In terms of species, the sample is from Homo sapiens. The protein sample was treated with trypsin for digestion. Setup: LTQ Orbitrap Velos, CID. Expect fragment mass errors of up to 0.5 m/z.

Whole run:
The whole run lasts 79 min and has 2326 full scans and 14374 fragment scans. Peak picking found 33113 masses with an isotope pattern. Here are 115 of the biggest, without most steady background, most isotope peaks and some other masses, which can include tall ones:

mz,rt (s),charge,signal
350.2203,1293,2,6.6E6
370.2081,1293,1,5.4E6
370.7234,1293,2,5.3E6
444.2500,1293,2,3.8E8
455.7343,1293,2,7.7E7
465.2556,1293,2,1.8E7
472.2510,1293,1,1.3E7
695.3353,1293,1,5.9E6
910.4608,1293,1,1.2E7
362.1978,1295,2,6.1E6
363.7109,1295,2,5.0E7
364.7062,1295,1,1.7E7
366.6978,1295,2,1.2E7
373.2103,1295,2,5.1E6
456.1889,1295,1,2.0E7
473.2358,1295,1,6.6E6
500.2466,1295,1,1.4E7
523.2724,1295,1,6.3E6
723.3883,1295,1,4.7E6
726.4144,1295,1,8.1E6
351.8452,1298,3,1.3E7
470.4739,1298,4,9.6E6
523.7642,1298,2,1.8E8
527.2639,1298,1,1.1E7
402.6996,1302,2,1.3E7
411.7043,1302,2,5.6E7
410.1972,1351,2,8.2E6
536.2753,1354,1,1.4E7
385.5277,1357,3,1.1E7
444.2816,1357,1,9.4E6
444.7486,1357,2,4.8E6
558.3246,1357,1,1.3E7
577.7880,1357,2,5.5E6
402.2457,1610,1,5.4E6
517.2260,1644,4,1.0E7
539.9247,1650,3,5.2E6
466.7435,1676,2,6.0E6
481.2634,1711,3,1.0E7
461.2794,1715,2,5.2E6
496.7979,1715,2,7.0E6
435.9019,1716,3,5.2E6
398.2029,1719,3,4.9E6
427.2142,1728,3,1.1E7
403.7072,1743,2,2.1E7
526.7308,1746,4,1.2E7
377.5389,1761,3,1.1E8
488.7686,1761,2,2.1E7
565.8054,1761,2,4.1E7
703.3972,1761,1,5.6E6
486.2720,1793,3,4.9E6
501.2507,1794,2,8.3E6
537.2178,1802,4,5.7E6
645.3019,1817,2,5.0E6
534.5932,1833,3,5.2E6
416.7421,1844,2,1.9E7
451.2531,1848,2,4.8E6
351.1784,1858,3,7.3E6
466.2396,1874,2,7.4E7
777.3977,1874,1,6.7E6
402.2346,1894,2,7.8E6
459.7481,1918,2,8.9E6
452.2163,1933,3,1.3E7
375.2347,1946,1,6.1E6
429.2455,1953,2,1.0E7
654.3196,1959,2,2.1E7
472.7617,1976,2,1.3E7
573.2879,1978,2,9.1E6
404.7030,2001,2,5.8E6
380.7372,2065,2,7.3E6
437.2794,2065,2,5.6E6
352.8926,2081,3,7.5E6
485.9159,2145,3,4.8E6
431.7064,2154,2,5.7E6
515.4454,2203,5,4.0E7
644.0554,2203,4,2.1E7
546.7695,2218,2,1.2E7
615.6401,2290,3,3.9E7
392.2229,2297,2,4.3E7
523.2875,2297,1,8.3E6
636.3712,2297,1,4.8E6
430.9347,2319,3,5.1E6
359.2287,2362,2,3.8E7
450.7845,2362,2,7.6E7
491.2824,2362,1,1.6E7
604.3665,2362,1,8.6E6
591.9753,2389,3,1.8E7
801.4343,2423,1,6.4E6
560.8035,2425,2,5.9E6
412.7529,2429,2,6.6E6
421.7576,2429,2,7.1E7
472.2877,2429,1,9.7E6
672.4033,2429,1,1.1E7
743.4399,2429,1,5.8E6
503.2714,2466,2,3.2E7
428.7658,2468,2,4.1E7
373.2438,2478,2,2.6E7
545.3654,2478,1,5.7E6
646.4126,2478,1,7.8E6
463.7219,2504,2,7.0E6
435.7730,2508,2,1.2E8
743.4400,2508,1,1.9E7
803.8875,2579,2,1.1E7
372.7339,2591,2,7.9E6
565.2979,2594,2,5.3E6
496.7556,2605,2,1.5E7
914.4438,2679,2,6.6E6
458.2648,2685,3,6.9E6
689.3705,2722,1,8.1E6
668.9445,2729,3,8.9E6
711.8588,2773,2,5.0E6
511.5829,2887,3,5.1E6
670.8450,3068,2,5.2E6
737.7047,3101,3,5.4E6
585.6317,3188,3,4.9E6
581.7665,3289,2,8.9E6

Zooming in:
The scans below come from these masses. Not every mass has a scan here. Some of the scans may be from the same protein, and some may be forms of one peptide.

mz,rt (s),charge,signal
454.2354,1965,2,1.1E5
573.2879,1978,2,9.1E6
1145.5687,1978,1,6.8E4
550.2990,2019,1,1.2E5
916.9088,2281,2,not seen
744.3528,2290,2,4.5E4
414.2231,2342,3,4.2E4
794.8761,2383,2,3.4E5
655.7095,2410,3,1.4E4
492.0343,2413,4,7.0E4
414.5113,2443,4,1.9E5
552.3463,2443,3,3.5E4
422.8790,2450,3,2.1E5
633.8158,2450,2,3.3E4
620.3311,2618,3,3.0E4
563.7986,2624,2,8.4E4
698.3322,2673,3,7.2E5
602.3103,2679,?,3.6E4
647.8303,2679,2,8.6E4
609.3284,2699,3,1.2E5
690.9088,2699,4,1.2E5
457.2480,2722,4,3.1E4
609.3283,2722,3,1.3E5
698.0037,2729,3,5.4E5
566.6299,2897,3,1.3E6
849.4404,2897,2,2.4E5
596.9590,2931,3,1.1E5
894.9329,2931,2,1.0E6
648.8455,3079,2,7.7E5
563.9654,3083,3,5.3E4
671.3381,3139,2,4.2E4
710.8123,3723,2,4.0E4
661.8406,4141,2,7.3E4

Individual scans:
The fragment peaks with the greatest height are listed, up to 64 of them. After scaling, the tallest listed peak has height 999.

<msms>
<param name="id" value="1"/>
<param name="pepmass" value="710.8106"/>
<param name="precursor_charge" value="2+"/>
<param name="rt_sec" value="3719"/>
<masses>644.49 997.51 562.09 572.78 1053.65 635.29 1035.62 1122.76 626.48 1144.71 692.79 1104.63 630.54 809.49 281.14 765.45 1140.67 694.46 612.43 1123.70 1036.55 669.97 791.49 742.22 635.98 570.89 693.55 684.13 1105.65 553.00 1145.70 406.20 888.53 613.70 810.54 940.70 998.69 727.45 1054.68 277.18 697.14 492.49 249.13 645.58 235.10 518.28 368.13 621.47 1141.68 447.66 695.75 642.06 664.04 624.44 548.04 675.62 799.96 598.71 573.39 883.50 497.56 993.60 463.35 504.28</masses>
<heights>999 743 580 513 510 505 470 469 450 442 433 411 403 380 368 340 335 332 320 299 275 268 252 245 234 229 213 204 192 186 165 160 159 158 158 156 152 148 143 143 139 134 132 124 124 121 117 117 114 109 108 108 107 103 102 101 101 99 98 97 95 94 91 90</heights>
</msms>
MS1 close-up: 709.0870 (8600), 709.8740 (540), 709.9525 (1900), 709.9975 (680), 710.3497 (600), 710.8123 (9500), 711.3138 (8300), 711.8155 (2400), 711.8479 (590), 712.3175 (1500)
Suggested sequence: EFFGGRDPFSFD
ID confidence: 0.99
Other candidates: n/a
From: DnaJ homolog subfamily B member 6 (DNAJB6, O75190)
Annotation: y2 +FD = 281.14; y3 +S = 368.13; y5 +PF = 612.43; y6 +D = 727.45; y7 +R = 883.50; y9 +GG = 997.51; y10 +F = 1144.71; y10++ = 572.78; b2 +EF = 277.18; b6 = 694.46; b7 +D = 809.49; b9 +PF = 1053.65; b10 +S = 1140.67; b11++ +F = 644.49; b4-H2O = 463.35; b7-H2O = 791.49; b8-H2O = 888.53; b9-H2O = 1035.62; b7 isotope = 810.54; y9 isotope = 998.69; b9 isotope = 1054.68; b10 isotope = 1141.68; y10 isotope = 1145.70

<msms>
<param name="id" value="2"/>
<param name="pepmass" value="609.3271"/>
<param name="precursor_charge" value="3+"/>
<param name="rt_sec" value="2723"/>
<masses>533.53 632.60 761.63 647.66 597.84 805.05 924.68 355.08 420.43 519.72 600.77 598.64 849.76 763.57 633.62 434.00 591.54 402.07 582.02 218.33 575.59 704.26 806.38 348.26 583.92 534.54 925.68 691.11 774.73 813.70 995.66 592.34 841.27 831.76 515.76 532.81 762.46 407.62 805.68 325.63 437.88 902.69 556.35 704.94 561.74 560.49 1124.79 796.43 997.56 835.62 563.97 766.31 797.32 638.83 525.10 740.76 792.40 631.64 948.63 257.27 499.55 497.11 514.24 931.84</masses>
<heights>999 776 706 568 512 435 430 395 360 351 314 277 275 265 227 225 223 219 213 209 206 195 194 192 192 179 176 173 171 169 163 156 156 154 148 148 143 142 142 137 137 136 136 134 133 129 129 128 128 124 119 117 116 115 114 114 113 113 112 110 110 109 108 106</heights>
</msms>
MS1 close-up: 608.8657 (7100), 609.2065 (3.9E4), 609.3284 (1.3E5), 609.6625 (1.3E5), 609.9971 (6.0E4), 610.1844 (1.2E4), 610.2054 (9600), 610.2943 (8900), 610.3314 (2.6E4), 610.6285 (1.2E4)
Suggested sequence: KFKQVAEAYEVLSDAK
ID confidence: 0.99
Other candidates: n/a
From: DnaJ homolog subfamily B member 6 (DNAJB6, O75190)
Annotation: y2 +AK = 218.33; y4 +SD = 420.43; y5 +L = 533.53; y6 +V = 632.60; y7 +E = 761.63; y8 +Y = 924.68; y9 +A = 995.66; y10 +E = 1124.79; y15++ = 849.76; b5 = 631.64; b8 +AEA = 902.69; b10++ +YE = 597.84; b11++ +V = 647.66; b12++ +L = 704.26; b14++ +SD = 805.05; b7-H2O = 813.70; b7 or b15-H2O++ = 831.76; y5 isotope = 534.54; y6 isotope = 633.62; y7 isotope = 762.46; y8 isotope = 925.68

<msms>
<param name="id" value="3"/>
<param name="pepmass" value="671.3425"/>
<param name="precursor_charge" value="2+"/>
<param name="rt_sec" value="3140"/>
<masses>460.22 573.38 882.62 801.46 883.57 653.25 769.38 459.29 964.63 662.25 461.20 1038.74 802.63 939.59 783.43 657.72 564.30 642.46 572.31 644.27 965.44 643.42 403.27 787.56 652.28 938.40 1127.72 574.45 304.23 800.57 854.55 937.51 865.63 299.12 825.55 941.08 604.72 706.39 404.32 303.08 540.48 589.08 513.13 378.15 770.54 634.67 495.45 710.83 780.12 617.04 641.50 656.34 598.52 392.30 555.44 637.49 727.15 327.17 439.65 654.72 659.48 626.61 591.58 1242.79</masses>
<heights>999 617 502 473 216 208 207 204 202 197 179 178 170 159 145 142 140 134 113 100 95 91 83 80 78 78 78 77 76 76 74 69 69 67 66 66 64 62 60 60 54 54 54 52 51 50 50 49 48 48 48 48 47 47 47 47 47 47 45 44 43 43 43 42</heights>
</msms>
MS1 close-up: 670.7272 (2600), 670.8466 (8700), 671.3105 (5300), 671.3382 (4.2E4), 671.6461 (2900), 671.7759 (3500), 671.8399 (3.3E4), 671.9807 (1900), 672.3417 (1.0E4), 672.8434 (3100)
Suggested sequence: VDYYEVLGVQ[Deamidated]R
ID confidence: 0.98
Other candidates: n/a
From: DnaJ homolog subfamily B member 6 (DNAJB6, O75190)
Annotation: y2 +Q[Deamidated]R = 304.23; y3 +V = 403.27; y4 +G = 460.22; y5 +L = 573.38; y7 +EV = 801.46; y8 +Y = 964.63; y9 +Y = 1127.72; y9++ = 564.30; y10 +D = 1242.79; b3 +VDY = 378.15; b6 +YEV = 769.38; b7 +L = 882.62; b8 +G = 939.59; b9 +V = 1038.74; y7-H2O = 783.43; b5-H2O = 652.28; a4 = 513.13; parent-H2O++ = 662.25; y4 isotope = 461.20; y5 isotope = 574.45; b6 isotope = 770.54; y7 isotope = 802.63; b7 isotope = 883.57; y8 isotope = 965.44

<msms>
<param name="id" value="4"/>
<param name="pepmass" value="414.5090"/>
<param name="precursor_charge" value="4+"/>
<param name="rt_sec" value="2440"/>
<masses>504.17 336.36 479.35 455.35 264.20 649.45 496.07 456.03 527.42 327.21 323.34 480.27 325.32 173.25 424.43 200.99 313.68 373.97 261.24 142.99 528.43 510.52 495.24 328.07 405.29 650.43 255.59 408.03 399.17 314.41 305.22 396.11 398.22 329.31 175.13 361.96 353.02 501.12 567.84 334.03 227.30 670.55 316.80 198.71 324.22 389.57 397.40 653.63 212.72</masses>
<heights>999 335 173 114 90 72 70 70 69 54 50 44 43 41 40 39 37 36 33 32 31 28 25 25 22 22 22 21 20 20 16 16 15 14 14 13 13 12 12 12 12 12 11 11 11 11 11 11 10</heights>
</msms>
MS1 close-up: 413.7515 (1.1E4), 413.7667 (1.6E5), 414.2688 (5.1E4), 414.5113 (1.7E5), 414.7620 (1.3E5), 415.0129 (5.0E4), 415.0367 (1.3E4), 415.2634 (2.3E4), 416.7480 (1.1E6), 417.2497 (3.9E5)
Suggested sequence: GLRPPKPPRPASLLR
ID confidence: 0.99
Other candidates: n/a
From: DnaJ homolog subfamily B member 6 (DNAJB6, O75190)
Annotation: y8++ = 455.35; y9++ +P = 504.17; y9+++ = 336.36; b3 +GLR = 327.21; b4 +P = 424.43; b5++ +P = 261.24; b6 +K = 649.45; b7++ +P = 373.97; b6 isotope = 650.43

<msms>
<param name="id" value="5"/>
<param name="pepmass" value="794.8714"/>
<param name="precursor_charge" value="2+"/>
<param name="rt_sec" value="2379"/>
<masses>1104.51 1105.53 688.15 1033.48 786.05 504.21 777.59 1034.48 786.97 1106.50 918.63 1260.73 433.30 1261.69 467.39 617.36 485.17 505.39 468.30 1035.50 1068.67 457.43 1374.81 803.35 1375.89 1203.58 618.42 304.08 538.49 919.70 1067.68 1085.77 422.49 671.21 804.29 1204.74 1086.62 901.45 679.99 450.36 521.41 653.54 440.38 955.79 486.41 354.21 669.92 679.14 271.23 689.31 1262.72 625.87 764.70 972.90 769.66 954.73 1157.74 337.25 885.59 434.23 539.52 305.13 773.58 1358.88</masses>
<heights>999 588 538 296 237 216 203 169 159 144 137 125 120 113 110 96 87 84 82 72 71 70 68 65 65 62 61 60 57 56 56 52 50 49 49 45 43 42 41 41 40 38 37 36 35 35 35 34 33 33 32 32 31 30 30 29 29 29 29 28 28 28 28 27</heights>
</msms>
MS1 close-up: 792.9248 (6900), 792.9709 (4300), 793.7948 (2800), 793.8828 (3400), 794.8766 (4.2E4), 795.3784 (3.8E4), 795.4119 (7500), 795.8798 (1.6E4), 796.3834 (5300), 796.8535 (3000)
Suggested sequence: TINGVADDDALAEER
ID confidence: 0.99
Other candidates: n/a
From: DnaJ homolog subfamily B member 6 (DNAJB6, O75190)
Annotation: y2 +ER = 304.08; y3 +E = 433.30; y4 +A = 504.21; y5 +L = 617.36; y7 +DA = 803.35; y8 +D = 918.63; y9 +D = 1033.48; y10 +A = 1104.51; y11 +V = 1203.58; y12 +G = 1260.73; y13 +N = 1374.81; b5 = 485.17; b5-H2O = 467.39; b6-H2O = 538.49; b11-H2O = 1067.68; a5 = 457.43; y6 or y13++ = 688.15; parent-H2O++ = 786.05; y3 isotope = 434.23; y4 isotope = 505.39; y8 isotope = 919.70; y9 isotope = 1034.48; y10 isotope = 1105.53; y11 isotope = 1204.74; y12 isotope = 1261.69; y13 isotope = 1375.89

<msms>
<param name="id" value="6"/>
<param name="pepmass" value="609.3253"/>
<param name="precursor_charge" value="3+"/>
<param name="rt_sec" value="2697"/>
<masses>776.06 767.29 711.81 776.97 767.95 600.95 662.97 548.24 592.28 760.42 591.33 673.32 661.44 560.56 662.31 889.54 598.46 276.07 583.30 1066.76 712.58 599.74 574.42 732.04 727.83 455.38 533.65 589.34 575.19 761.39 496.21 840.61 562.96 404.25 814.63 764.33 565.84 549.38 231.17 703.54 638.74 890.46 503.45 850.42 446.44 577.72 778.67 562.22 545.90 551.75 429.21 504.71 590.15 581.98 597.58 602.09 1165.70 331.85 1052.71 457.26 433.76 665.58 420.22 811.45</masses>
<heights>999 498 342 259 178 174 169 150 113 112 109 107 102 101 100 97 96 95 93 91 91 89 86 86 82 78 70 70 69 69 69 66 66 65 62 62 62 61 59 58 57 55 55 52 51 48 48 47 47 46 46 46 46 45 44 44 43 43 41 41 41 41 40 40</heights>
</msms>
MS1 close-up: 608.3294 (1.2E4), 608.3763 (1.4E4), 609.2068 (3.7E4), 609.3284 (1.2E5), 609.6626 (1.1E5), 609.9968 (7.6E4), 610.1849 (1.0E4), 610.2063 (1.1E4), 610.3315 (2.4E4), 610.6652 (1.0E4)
Suggested sequence: FKQVAEAYEVLSDAKK
ID confidence: 0.99
Other candidates: n/a
From: DnaJ homolog subfamily B member 6 (DNAJB6, O75190) (or a close relative)
Annotation: y4++ = 231.17; y5 +S = 548.24; y6 +L = 661.44; y7 +V = 760.42; y8 +E = 889.54; y9 +Y = 1052.71; y13++ = 711.81; y14++ +Q = 776.06; y15+++ +K = 560.56; b2 +FK = 276.07; b3 +Q = 404.25; b4 +V = 503.45; b5 +A = 574.42; b9 = 1066.76; b10 +V = 1165.70; b10++ = 583.30; b13-H2O++ = 732.04; y5 isotope = 549.38; y7 isotope = 761.39; y8 isotope = 890.46

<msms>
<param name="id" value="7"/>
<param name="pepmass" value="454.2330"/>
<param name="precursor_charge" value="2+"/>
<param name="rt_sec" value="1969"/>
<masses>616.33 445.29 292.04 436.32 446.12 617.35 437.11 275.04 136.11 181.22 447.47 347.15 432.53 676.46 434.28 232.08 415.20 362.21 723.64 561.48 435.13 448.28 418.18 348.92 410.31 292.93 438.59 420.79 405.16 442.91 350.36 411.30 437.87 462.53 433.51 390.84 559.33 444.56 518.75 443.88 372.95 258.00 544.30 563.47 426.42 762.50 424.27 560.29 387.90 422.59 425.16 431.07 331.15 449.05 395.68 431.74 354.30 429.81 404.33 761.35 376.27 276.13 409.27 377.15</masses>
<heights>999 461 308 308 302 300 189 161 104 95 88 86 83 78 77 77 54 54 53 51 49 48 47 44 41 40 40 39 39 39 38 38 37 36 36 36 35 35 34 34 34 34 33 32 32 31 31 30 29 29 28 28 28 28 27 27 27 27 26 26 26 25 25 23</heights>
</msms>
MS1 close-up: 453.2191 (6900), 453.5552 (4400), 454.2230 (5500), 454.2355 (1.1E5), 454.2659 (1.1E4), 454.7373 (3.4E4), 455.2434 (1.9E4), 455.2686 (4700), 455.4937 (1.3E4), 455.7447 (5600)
Suggested sequence: YQGLVDGR
ID confidence: 0.99
Other candidates: n/a
From: Hypermethylated in cancer 2 protein (HIC2, Q96JB3)
Annotation: y2 +GR = 232.08; y3 +D = 347.15; y5 +LV = 559.33; y6 +G = 616.33; b2 +YQ = 292.04; b2-NH3 = 275.04; b3-H2O = 331.15; b5-NH3 = 544.30; parent-H2O++ = 445.29; y6 isotope = 617.35

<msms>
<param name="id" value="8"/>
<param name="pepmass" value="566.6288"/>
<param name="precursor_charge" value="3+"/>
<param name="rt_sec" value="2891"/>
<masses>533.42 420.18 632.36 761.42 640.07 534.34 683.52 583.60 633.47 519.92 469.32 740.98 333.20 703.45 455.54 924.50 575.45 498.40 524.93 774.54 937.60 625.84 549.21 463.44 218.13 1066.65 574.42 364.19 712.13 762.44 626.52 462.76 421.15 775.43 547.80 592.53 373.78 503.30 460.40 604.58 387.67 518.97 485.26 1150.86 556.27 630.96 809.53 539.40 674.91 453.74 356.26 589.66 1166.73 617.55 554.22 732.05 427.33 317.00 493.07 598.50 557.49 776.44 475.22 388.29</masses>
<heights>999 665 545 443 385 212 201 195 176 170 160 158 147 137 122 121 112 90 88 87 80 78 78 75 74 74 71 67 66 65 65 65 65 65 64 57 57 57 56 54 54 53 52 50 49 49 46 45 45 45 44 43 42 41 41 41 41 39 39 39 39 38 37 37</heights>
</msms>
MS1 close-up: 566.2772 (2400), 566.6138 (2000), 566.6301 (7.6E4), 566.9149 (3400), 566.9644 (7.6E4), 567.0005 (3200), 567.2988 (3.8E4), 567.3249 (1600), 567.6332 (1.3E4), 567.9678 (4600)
Relative to scan 6, this peptide measures about 128.09 Da lighter. The peaks in common include that scan's b4, b9 and b10++. Shifted by that mass: scan 6's y5 to 420.18 (y4 here), y6 to 533.42 (y5 here), y7 to 632.36 (y6 here), y8 to 761.42 (y7 here), y9 to 924.50 (y8 here).
Suggested sequence: FKQVAEAYEVLSDAK
ID confidence: 0.99
Other candidates: n/a
From: DnaJ homolog subfamily B member 6 (DNAJB6, O75190) (or a close relative)
Annotation: y2 +AK = 218.13; y3 +D = 333.20; y4 +S = 420.18; y5 +L = 533.42; y6 +V = 632.36; y7 +E = 761.42; y8 +Y = 924.50; y8++ = 462.76; y9++ +A = 498.40; y11++ +AE = 598.50; b4 = 503.30; b6 +AE = 703.45; b7 +A = 774.54; b7++ = 387.67; b8 +Y = 937.60; b8++ = 469.32; b9 +E = 1066.65; b10++ +V = 583.60; b11++ +L = 640.07; b12++ +S = 683.52; b13++ +D = 740.98; b9-H2O++ = 524.93; y4 isotope = 421.15; y5 isotope = 534.34; y6 isotope = 633.47; y7 isotope = 762.44

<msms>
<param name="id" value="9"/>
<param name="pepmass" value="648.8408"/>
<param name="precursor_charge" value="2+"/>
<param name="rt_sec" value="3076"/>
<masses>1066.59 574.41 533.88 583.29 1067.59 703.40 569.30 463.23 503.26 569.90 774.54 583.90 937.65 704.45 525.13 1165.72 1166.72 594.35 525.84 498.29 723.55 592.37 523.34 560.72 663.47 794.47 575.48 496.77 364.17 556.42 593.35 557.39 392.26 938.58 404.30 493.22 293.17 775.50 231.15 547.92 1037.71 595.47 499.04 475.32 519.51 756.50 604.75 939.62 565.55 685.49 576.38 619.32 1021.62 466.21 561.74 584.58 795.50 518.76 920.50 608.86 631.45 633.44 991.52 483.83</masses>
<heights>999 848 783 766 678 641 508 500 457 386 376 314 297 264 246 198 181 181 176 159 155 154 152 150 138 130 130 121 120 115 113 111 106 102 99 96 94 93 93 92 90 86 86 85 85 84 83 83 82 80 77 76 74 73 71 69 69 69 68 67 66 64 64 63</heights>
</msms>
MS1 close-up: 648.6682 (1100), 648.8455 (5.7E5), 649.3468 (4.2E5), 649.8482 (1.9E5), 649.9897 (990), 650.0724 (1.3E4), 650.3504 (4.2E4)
Against scan 8, the neutral mass is about 401.20 Da lighter. Shared peaks include that scan's b4, b6, b7, b8, b9 and b10++. Moved by the same mass: scan 8's y6 to 231.15 (y2 here), y8 to 523.34 (y4 here).
Suggested sequence: FKQVAEAYEVL
ID confidence: 0.99
Other candidates: n/a
From: DnaJ homolog subfamily B member 6 (DNAJB6, O75190) (or a close relative)
Annotation: y2 +VL = 231.15; y4 +YE = 523.34; y5 +A = 594.35; y6 +E = 723.55; y7 +A = 794.47; y9 +QV = 1021.62; b3 +FKQ = 404.30; b4 +V = 503.26; b5 +A = 574.41; b6 +E = 703.40; b7 +A = 774.54; b8 +Y = 937.65; b9 +E = 1066.59; b9++ = 533.88; b10 +V = 1165.72; b10++ = 583.29; b5-H2O = 556.42; b6-H2O = 685.49; b7-H2O = 756.50; b8-NH3 = 920.50; a4 = 475.32; b5 isotope = 575.48; y5 isotope = 595.47; b6 isotope = 704.45; b7 isotope = 775.50; y7 isotope = 795.50; b8 isotope = 938.58; b9 isotope = 1067.59; b10 isotope = 1166.72

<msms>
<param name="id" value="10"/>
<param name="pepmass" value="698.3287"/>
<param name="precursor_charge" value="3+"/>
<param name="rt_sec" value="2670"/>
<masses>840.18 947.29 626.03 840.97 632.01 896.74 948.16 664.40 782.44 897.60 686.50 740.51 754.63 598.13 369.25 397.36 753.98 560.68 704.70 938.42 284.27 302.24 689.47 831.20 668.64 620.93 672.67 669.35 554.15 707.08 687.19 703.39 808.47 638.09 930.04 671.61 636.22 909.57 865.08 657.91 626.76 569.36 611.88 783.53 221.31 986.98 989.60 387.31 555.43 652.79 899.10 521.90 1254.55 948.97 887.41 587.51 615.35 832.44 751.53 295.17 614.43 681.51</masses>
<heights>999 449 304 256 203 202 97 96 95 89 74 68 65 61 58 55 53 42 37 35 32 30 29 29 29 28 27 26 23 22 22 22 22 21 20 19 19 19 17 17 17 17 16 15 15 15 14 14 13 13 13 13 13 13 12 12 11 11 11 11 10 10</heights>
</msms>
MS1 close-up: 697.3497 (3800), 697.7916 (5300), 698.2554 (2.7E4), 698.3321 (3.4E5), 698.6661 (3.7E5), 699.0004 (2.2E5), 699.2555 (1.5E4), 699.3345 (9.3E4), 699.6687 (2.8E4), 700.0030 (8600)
Suggested sequence: SLTIN[Deamidated]GVADDDALAEERM[Oxidation]R
ID confidence: 0.65
Other candidates: n/a
From: DnaJ homolog subfamily B member 6 (DNAJB6, O75190), if the peptide is right
Annotation: y12++ = 704.70; y13++ +V = 753.98; y14++ +G = 782.44; y15++ +N[Deamidated] = 840.18; y16++ +I = 896.74; y16+++ = 598.13; y17++ +T = 947.29; y17+++ = 632.01; b3 +SLT = 302.24; b7 = 686.50; b16++ = 808.47; b3-H2O = 284.27; b4-H2O = 397.36; b8-NH3 = 740.51; y17-H2O+++ or y17-NH3+++ = 626.03

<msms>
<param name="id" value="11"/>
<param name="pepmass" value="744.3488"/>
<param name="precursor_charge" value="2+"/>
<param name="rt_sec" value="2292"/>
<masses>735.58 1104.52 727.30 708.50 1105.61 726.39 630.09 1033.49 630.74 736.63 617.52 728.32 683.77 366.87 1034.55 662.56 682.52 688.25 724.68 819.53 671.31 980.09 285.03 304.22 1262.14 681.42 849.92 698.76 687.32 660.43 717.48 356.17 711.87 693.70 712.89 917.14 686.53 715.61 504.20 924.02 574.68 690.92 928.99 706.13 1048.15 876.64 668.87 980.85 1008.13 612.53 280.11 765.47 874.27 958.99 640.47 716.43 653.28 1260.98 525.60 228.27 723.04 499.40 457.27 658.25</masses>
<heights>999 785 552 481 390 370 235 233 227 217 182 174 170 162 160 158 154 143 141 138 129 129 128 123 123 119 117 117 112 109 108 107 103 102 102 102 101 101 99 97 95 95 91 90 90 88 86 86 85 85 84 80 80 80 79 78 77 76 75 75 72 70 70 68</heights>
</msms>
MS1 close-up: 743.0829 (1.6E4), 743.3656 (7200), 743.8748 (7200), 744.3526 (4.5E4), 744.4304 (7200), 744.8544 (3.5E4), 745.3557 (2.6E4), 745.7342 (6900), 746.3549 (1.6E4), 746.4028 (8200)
Relative to scan 5, the neutral mass is about 101.05 Da lighter. Recurring here: that scan's y2, y4, y5, y9 and y10.
Suggested sequence: INGVADDDALAEER
ID confidence: 0.99
Other candidates: n/a
From: DnaJ homolog subfamily B member 6 (DNAJB6, O75190)
Annotation: y2 +ER = 304.22; y4 +AE = 504.20; y5 +L = 617.52; y6 +A = 688.25; y9 +DDD = 1033.49; y10 +A = 1104.52; y12++ +GV = 630.74; b2 +IN = 228.27; b3 +G = 285.03; y6-NH3 = 671.31; a4 = 356.17; parent-H2O++ = 735.58; y9 isotope = 1034.55; y10 isotope = 1105.61

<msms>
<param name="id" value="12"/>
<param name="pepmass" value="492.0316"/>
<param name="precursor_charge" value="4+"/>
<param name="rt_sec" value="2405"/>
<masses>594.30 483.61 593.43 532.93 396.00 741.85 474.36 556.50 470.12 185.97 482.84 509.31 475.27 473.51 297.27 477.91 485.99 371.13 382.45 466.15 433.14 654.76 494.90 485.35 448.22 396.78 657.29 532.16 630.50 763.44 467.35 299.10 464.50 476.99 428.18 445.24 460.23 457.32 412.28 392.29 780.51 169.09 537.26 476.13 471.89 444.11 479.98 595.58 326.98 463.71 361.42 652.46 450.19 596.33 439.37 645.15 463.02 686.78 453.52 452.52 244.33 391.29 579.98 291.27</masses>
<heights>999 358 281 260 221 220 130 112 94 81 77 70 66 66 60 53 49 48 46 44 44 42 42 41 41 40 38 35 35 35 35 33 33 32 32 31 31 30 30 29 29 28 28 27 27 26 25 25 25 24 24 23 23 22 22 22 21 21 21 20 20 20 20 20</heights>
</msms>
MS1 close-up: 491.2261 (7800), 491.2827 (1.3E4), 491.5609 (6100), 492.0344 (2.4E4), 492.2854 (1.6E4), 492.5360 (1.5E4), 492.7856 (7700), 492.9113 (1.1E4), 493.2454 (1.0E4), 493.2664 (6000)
Suggested sequence: GQNALPAQPAGLRPPKPPR
ID confidence: 0.99
Other candidates: n/a
From: DnaJ homolog subfamily B member 6 (DNAJB6, O75190)
Annotation: y5 = 594.30; y11++ = 593.43; y11+++ = 396.00; y14++ +PAQ = 741.85; b2 +GQ = 185.97; b4 +NA = 371.13

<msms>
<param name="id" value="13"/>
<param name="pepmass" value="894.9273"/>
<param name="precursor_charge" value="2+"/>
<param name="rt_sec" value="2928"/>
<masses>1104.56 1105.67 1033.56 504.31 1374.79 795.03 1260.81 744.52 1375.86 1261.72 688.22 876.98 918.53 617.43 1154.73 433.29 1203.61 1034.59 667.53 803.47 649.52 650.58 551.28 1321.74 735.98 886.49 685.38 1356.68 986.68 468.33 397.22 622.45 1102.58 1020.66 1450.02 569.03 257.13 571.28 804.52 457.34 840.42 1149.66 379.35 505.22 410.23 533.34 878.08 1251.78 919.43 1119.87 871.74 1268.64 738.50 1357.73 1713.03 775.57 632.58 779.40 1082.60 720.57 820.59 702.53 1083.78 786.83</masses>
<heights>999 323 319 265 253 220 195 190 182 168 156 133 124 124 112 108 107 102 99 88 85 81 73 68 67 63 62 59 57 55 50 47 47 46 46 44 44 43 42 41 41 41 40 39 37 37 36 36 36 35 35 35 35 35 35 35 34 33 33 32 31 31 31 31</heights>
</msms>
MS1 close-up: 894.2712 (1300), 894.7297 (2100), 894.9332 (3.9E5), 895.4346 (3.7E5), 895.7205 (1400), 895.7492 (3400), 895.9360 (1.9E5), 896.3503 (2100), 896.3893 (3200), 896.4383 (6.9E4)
Against scan 5, the neutral mass is about 200.11 Da heavier. The peaks in common include that scan's y5, y7, y8, y9, y10, y11, y12 and y13. Shifted by that mass: scan 5's b5 to 685.38 (b7 here).
Suggested sequence: SLTINGVADDDALAEER
ID confidence: 0.99
Other candidates: n/a
From: DnaJ homolog subfamily B member 6 (DNAJB6, O75190)
Annotation: y3 +EER = 433.29; y4 +A = 504.31; y5 +L = 617.43; y7 +DA = 803.47; y8 +D = 918.53; y9 +D = 1033.56; y10 +A = 1104.56; y11 +V = 1203.61; y12 +G = 1260.81; y13 +N = 1374.79; y13++ = 688.22; y14++ +I = 744.52; y15++ +T = 795.03; b7 = 685.38; b10 +ADD = 986.68; b4-H2O = 397.22; b7-H2O = 667.53; b8-H2O = 738.50; b12-H2O = 1154.73; b13-NH3 = 1268.64; y4 isotope = 505.22; y7 isotope = 804.52; y8 isotope = 919.43; y9 isotope = 1034.59; y10 isotope = 1105.67; y12 isotope = 1261.72; y13 isotope = 1375.86

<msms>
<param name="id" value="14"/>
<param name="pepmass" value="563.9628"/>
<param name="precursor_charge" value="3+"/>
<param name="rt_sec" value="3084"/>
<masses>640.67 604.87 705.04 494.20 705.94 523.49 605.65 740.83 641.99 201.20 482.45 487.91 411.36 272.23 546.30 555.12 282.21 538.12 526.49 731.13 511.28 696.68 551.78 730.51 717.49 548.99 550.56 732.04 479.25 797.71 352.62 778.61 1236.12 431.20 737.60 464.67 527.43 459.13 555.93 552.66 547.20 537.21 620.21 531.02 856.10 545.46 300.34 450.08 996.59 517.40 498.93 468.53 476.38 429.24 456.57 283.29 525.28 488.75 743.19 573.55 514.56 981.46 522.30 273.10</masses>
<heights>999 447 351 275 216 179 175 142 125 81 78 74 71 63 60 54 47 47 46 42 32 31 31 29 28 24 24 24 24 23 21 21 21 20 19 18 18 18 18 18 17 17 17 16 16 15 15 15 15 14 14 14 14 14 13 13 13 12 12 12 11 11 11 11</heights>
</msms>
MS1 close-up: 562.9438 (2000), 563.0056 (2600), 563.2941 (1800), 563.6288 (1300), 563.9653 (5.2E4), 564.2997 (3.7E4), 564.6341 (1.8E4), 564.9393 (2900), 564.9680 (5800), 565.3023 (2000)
Suggested sequence: [Gln->pyro-Glu]-QVAEAYEVLSDAKKR
ID confidence: 0.99
Other candidates: n/a
From: DnaJ homolog subfamily B member 6 (DNAJB6, O75190) (or a close relative)
Annotation: y9++ = 523.49; y10++ +Y = 604.87; y11++ +A = 640.67; y12++ +E = 705.04; y13++ +A = 740.83; b3 +[Gln->pyro-Glu]-QVA = 282.21; b4 +E = 411.36; b5 +A = 482.45; b9++ or y13+++ = 494.20

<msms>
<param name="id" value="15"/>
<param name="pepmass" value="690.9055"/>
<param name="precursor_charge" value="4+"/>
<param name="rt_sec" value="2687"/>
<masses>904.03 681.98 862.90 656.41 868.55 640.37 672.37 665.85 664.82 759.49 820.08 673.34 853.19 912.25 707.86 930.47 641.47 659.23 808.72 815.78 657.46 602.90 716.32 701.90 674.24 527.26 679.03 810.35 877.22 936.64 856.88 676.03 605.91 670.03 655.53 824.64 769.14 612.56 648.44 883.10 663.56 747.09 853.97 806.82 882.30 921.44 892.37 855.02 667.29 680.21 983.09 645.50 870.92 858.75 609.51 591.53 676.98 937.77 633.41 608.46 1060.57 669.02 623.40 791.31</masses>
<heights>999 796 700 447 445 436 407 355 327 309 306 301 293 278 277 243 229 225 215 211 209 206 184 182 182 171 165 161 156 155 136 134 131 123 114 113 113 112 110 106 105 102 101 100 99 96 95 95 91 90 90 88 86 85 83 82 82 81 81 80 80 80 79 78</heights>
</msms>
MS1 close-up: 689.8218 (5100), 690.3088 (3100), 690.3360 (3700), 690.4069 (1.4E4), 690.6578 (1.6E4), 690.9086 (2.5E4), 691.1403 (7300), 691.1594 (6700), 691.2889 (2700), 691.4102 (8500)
Suggested sequence: RGQNALPAQPAGLRPPKPPRPASLLR via the M+2 peak
ID confidence: 0.85
Other candidates: n/a
From: DnaJ homolog subfamily B member 6 (DNAJB6, O75190)
Annotation: y6 = 656.41; y17++ = 912.25; b5 = 527.26; b6 +L = 640.37; b9 +PAQ = 936.64; b17++ = 877.22; b6-NH3 = 623.40; b6 isotope = 641.47; y6 isotope = 657.46; b9 isotope = 937.77

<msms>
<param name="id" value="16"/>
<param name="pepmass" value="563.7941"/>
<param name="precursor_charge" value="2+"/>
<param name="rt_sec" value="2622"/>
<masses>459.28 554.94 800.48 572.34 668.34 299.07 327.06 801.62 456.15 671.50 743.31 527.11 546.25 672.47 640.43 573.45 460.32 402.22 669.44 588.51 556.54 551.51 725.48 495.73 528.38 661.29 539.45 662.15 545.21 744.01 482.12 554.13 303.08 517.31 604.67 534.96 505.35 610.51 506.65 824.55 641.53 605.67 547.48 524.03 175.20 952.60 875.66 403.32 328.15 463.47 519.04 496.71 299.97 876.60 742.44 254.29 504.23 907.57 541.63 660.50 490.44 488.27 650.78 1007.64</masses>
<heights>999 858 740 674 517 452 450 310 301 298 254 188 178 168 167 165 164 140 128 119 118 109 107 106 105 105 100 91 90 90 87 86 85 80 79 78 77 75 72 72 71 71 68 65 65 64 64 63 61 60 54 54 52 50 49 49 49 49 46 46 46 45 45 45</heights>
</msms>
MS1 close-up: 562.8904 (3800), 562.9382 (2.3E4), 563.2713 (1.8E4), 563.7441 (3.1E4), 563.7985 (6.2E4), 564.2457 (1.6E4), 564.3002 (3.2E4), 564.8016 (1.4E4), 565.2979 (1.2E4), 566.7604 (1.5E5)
Suggested sequence: YYEVLGVQR
ID confidence: 0.99
Other candidates: n/a
From: DnaJ homolog subfamily B member 6 (DNAJB6, O75190)
Annotation: y1 +R = 175.20; y2 +Q = 303.08; y3 +V = 402.22; y4 +G = 459.28; y5 +L = 572.34; y6 +V = 671.50; y7 +E = 800.48; b2 +YY = 327.06; b3 +E = 456.15; b5 +VL = 668.34; b6 +G = 725.48; b7 +V = 824.55; b8 +Q = 952.60; a2 = 299.07; parent-H2O++ = 554.94; y4 isotope = 460.32; y5 isotope = 573.45; b5 isotope = 669.44; y6 isotope = 672.47; y7 isotope = 801.62

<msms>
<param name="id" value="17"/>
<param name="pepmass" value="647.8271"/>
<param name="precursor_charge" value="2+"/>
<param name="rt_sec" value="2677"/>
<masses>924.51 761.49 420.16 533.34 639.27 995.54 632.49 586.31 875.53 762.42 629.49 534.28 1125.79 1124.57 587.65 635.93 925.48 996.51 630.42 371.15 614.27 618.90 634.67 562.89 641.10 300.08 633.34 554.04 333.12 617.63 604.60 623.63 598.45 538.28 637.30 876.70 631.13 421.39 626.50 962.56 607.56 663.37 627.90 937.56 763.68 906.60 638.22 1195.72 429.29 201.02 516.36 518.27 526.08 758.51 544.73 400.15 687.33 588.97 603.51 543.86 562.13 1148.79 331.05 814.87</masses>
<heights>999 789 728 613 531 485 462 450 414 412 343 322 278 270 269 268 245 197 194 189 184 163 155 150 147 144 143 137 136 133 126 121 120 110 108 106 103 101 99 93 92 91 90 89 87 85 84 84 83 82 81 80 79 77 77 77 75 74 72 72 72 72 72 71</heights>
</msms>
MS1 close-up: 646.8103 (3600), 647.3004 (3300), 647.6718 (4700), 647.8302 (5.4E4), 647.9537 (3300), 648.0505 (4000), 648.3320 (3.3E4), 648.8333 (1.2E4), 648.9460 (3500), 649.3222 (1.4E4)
Relative to scan 8, this peptide measures about 403.22 Da lighter. Shared peaks include scan 8's y3, y4, y5, y6, y7, y8 and y11++. Shifted by that mass: that scan's b6 to 300.08 (b3 here), b7 to 371.15 (b4 here), b9 to 663.37 (b6 here).
Suggested sequence: VAEAYEVLSDAK
ID confidence: 0.99
Other candidates: n/a
From: DnaJ homolog subfamily B member 6 (DNAJB6, O75190) (or a close relative)
Annotation: y3 +DAK = 333.12; y4 +S = 420.16; y5 +L = 533.34; y6 +V = 632.49; y7 +E = 761.49; y8 +Y = 924.51; y9 +A = 995.54; y10 +E = 1124.57; y10++ = 562.89; y11 +A = 1195.72; y11++ = 598.45; b3 +VAE = 300.08; b4 +A = 371.15; b6 +YE = 663.37; b8 +VL = 875.53; b9 +S = 962.56; b5-H2O or y5-NH3 = 516.36; parent-H2O++ = 639.27; y6 isotope = 633.34; b8 isotope = 876.70; y8 isotope = 925.48; y9 isotope = 996.51

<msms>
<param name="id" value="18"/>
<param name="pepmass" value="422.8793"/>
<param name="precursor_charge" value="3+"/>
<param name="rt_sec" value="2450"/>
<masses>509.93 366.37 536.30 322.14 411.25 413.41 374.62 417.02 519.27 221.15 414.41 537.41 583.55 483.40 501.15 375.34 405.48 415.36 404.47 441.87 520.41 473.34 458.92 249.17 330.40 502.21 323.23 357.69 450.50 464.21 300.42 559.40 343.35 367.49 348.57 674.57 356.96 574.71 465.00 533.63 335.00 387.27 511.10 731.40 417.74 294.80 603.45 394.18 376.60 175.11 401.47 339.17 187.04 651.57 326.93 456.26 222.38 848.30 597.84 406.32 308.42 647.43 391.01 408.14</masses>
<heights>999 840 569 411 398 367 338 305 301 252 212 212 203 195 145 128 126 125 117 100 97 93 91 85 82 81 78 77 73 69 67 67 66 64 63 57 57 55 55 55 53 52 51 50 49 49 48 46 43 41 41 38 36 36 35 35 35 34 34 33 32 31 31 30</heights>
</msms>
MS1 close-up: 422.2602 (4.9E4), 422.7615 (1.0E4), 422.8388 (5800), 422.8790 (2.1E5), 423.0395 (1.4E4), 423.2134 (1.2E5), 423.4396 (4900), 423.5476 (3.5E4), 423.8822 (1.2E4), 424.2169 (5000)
Suggested sequence: TFRNPDDVFR
ID confidence: 0.99
Other candidates: n/a
From: DnaJ homolog subfamily B member 6 (DNAJB6, O75190)
Annotation: y1 +R = 175.11; y2 +F = 322.14; y4 +DV = 536.30; y6++ +PD = 374.62; y8++ +RN = 509.93; y9++ +F = 583.55; b2 +TF = 249.17; b4 +RN = 519.27; b6 +PD = 731.40; b6++ = 366.37; b8++ +DV = 473.34; b3-H2O = 387.27; a2 = 221.15; parent-H2O+++ = 417.02; b4 isotope = 520.41; y4 isotope = 537.41

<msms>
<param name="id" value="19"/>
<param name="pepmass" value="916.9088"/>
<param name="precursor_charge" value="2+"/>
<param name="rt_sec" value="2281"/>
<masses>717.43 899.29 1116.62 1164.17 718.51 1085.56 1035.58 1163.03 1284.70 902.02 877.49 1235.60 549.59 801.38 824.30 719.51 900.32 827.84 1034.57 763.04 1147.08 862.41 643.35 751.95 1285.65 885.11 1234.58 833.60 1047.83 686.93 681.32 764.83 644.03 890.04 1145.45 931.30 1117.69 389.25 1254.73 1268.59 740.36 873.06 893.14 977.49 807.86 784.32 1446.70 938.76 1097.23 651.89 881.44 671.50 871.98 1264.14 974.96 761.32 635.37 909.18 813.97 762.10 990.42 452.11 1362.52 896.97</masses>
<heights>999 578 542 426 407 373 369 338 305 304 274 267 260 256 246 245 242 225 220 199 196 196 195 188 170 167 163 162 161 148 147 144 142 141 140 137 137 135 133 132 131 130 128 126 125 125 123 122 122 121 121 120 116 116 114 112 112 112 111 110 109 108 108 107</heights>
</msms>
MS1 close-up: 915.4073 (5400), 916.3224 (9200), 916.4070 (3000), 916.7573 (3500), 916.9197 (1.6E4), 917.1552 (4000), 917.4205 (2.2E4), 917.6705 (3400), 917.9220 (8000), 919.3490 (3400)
Suggested sequence: GGAGEVEAQDSDPAPAFSK
ID confidence: 0.45
Other candidates: n/a
From: Replication factor C subunit 2 (RFC2, P35250), if the peptide is right
Annotation: y5 = 549.59; y7 +PA = 717.43; y10 +DSD = 1034.57; y11 +Q = 1163.03; b8 = 671.50; b12 = 1116.62; b14 +PA = 1284.70; a8 = 643.35; y7 isotope = 718.51; b12 isotope = 1117.69; b14 isotope = 1285.65

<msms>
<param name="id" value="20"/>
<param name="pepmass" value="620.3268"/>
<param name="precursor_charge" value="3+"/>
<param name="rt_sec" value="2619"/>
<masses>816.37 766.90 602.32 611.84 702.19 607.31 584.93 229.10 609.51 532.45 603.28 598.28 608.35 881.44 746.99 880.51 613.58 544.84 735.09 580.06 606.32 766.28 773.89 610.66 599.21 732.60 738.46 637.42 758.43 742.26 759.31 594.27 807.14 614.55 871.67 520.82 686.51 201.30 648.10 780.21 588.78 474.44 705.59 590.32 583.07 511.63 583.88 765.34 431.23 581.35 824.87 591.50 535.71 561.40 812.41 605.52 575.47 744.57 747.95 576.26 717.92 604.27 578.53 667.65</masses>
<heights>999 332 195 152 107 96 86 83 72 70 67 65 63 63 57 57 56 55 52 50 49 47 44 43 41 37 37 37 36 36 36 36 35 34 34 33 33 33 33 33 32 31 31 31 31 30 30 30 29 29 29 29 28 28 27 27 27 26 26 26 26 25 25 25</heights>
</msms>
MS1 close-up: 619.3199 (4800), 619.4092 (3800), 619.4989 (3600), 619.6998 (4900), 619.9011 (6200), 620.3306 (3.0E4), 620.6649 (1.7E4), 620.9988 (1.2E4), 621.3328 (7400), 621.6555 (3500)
Suggested sequence: VEVEEDGQLKSLTINGK
ID confidence: 0.99
Other candidates: n/a
From: a variant or close relative of DnaJ homolog subfamily B member 6 (DNAJB6, O75190)
Annotation: y4 = 431.23; y5 +T = 532.45; y13++ = 702.19; y14++ +E = 766.90; y15++ +V = 816.37; b2 +VE = 229.10; b7 = 758.43

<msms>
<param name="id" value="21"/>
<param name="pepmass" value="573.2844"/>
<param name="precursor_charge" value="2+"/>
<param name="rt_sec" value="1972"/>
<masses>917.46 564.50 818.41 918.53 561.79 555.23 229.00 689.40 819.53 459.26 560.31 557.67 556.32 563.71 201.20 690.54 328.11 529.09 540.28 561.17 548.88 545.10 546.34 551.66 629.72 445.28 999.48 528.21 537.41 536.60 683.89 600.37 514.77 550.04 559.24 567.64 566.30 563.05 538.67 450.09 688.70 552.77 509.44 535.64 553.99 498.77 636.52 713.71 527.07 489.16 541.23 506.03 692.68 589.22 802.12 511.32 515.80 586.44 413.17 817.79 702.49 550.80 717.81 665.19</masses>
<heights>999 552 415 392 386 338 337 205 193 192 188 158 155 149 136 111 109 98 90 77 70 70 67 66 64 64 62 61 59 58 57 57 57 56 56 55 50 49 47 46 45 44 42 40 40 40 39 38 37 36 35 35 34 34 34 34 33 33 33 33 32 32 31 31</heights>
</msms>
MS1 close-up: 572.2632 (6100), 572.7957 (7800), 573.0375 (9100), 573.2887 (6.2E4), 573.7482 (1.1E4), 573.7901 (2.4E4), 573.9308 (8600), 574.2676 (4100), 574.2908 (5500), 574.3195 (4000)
Suggested sequence: VEVEEDGQLK
ID confidence: 0.99
Other candidates: n/a
From: DnaJ homolog subfamily B member 6 (DNAJB6, O75190) (or a close relative)
Annotation: y4 = 445.28; y5 +D = 560.31; y6 +E = 689.40; y7 +E = 818.41; y8 +V = 917.46; y8++ = 459.26; b2 +VE = 229.00; b3 +V = 328.11; b9 = 999.48; a2 = 201.20; parent-H2O++ = 564.50; y5 isotope = 561.17; y6 isotope = 690.54; y7 isotope = 819.53; y8 isotope = 918.53

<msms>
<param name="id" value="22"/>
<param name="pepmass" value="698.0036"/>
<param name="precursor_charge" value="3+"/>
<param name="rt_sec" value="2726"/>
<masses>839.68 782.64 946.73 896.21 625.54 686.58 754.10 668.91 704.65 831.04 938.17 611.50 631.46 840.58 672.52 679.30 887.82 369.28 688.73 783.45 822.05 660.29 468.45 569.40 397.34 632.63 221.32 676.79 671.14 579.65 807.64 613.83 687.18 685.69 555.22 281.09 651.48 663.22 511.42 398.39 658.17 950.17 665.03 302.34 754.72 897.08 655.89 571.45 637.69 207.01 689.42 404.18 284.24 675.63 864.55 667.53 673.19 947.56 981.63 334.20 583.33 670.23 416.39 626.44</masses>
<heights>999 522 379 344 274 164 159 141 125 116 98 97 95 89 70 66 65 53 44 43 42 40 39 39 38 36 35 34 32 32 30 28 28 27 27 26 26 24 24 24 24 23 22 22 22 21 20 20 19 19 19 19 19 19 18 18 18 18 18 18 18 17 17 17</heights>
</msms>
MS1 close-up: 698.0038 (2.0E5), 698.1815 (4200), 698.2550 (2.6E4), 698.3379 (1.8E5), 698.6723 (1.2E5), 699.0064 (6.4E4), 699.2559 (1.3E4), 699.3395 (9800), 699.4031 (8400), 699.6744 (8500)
Against scan 13, the neutral mass is about 303.15 Da heavier. Shifted by that mass, divided by the ion's charge: that scan's y13++ to 839.68 (y15++ here), y14++ to 896.21 (y16++ here), y15++ to 946.73 (y17++ here).
Suggested sequence: SLTINGVADDDALAEERM[Oxidation]R
ID confidence: 0.99
Other candidates: n/a
From: DnaJ homolog subfamily B member 6 (DNAJB6, O75190)
Annotation: y10++ = 611.50; y11++ +D = 668.91; y12++ +A = 704.65; y13++ +V = 754.10; y14++ +G = 782.64; y15++ +N = 839.68; y16++ +I = 896.21; y17++ +T = 946.73; y17+++ = 631.46; b3 +SLT = 302.34; y17-H2O+++ = 625.54; b4-H2O = 397.34

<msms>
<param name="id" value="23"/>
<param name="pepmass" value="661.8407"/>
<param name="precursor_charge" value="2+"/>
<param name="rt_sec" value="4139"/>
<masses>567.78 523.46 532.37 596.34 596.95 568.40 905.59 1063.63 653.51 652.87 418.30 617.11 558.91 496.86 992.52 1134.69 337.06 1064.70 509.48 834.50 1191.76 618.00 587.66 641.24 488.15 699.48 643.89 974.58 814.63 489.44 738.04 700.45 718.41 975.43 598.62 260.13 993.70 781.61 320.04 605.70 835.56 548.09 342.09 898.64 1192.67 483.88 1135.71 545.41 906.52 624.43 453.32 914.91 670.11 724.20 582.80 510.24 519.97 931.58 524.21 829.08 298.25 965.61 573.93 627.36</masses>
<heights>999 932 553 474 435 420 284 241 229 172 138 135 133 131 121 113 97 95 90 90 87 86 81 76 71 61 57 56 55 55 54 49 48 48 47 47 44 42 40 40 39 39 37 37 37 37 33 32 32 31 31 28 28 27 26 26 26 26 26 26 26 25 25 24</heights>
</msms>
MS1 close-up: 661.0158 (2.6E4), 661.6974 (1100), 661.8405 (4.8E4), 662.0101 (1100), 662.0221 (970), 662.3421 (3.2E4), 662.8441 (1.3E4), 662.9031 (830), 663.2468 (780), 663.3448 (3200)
Suggested sequence: APGPWDPLASAAGL
ID confidence: 0.99
Other candidates: n/a
From: DnaJ homolog subfamily B member 6 (DNAJB6, O75190)
Annotation: y3 +AGL = 260.13; y5 +SA = 418.30; y6 +A = 489.44; y8 +PL = 699.48; y9 +D = 814.63; b5 = 509.48; b6 +D = 624.43; b8 +PL = 834.50; b9 +A = 905.59; b10 +S = 992.52; b11 +A = 1063.63; b12 +A = 1134.69; b13 +G = 1191.76; b10-H2O = 974.58; a6 = 596.34; parent-H2O++ = 652.87; b8 isotope = 835.56; b9 isotope = 906.52; b10 isotope = 993.70; b11 isotope = 1064.70; b12 isotope = 1135.71; b13 isotope = 1192.67

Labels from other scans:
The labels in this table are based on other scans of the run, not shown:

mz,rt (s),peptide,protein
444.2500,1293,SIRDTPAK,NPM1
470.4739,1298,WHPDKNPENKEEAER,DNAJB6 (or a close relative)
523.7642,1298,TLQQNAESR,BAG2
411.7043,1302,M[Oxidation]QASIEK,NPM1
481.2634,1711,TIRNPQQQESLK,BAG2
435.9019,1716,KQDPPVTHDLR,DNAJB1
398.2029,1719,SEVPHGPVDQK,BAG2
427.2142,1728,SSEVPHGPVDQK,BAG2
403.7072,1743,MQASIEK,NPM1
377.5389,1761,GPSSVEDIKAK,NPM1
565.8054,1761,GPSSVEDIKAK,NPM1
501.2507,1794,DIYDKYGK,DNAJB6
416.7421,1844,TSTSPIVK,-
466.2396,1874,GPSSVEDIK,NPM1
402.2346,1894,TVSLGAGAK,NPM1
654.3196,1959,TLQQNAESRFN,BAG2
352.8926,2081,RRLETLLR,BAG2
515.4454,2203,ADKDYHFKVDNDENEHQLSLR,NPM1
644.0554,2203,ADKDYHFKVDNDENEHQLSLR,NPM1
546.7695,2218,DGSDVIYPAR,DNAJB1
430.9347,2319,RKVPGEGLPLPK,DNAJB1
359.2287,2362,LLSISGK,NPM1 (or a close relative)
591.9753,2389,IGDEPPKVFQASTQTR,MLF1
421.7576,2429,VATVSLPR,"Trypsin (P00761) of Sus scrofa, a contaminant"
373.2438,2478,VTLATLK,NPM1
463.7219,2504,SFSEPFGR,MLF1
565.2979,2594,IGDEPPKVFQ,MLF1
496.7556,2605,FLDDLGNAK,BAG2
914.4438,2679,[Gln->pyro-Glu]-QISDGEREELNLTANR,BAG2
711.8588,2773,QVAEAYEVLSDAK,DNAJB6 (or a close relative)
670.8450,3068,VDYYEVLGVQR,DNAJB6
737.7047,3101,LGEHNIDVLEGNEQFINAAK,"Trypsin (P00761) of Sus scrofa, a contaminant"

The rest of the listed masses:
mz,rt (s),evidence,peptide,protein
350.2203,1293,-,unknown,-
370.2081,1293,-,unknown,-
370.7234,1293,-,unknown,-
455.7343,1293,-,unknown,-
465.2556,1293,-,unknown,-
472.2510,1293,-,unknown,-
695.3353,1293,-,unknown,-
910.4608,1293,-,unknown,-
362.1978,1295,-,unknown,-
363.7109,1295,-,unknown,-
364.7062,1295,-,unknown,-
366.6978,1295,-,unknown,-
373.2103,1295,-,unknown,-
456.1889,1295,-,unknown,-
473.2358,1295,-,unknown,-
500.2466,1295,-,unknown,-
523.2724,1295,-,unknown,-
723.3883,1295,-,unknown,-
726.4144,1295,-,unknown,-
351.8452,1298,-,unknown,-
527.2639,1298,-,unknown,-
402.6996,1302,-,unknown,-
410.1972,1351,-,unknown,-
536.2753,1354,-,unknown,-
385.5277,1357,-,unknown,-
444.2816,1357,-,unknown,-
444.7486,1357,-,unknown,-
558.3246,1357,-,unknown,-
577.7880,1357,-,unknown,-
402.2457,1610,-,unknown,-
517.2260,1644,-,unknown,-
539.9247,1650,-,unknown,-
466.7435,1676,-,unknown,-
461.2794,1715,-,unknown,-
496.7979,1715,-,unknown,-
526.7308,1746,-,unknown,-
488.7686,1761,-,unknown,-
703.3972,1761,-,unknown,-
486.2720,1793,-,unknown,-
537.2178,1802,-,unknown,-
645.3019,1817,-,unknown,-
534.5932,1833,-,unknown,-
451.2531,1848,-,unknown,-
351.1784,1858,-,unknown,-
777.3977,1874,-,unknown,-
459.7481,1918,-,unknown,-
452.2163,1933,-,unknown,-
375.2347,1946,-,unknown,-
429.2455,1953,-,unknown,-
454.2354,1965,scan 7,YQGLVDGR,HIC2
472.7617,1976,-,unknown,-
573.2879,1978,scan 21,VEVEEDGQLK,DNAJB6 (or a close relative)
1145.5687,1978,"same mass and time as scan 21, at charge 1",VEVEEDGQLK,DNAJB6 (or a close relative)
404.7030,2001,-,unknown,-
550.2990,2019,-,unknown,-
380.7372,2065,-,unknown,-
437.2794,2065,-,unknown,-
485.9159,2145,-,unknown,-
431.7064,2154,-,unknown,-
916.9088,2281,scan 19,GGAGEVEAQDSDPAPAFSK (only a guess),"RFC2, if the peptide is right"
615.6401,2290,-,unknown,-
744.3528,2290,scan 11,INGVADDDALAEER,DNAJB6
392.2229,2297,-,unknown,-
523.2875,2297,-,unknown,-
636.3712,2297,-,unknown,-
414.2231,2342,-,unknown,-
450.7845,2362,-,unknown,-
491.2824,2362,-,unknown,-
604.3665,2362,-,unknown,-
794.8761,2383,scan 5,TINGVADDDALAEER,DNAJB6
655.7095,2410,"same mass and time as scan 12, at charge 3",GQNALPAQPAGLRPPKPPR,DNAJB6
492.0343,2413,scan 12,GQNALPAQPAGLRPPKPPR,DNAJB6
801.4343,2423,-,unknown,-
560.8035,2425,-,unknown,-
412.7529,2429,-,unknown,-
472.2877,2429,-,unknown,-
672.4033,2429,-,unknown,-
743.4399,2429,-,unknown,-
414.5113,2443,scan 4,GLRPPKPPRPASLLR,DNAJB6
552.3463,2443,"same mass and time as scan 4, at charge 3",GLRPPKPPRPASLLR,DNAJB6
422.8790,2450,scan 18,TFRNPDDVFR,DNAJB6
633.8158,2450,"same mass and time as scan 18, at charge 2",TFRNPDDVFR,DNAJB6
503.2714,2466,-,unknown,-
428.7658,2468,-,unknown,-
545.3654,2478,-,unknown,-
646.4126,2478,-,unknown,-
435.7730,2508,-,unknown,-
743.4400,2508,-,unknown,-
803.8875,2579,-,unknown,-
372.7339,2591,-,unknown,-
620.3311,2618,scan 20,VEVEEDGQLKSLTINGK,a variant or close relative of DNAJB6
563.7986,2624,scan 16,YYEVLGVQR,DNAJB6
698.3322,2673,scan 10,SLTIN[Deamidated]GVADDDALAEERM[Oxidation]R (uncertain),"DNAJB6, if the peptide is right"
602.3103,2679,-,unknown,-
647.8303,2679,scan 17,VAEAYEVLSDAK,DNAJB6 (or a close relative)
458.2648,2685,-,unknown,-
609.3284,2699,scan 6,FKQVAEAYEVLSDAKK,DNAJB6 (or a close relative)
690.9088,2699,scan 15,RGQNALPAQPAGLRPPKPPRPASLLR via the M+2 peak,DNAJB6
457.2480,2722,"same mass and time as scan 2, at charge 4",KFKQVAEAYEVLSDAK,DNAJB6
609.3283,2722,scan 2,KFKQVAEAYEVLSDAK,DNAJB6
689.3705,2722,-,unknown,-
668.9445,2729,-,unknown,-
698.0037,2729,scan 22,SLTINGVADDDALAEERM[Oxidation]R,DNAJB6
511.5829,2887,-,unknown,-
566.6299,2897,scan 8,FKQVAEAYEVLSDAK,DNAJB6 (or a close relative)
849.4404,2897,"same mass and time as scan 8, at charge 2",FKQVAEAYEVLSDAK,DNAJB6 (or a close relative)
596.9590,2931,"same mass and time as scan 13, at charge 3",SLTINGVADDDALAEER,DNAJB6
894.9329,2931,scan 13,SLTINGVADDDALAEER,DNAJB6
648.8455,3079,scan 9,FKQVAEAYEVL,DNAJB6 (or a close relative)
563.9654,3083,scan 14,[Gln->pyro-Glu]-QVAEAYEVLSDAKKR,DNAJB6 (or a close relative)
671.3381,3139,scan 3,VDYYEVLGVQ[Deamidated]R,DNAJB6
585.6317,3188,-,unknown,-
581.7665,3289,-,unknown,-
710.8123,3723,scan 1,EFFGGRDPFSFD,DNAJB6
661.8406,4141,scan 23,APGPWDPLASAAGL,DNAJB6

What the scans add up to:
- Scans 1, 2, 3, 4, 5, 6, 8, 9, 11, 12, 13, 14, 15, 16, 17, 18, 20, 21, 22 and 23: 20 peptides of DnaJ homolog subfamily B member 6 (DNAJB6, O75190) or of its close relatives. Scan 10 may belong here too.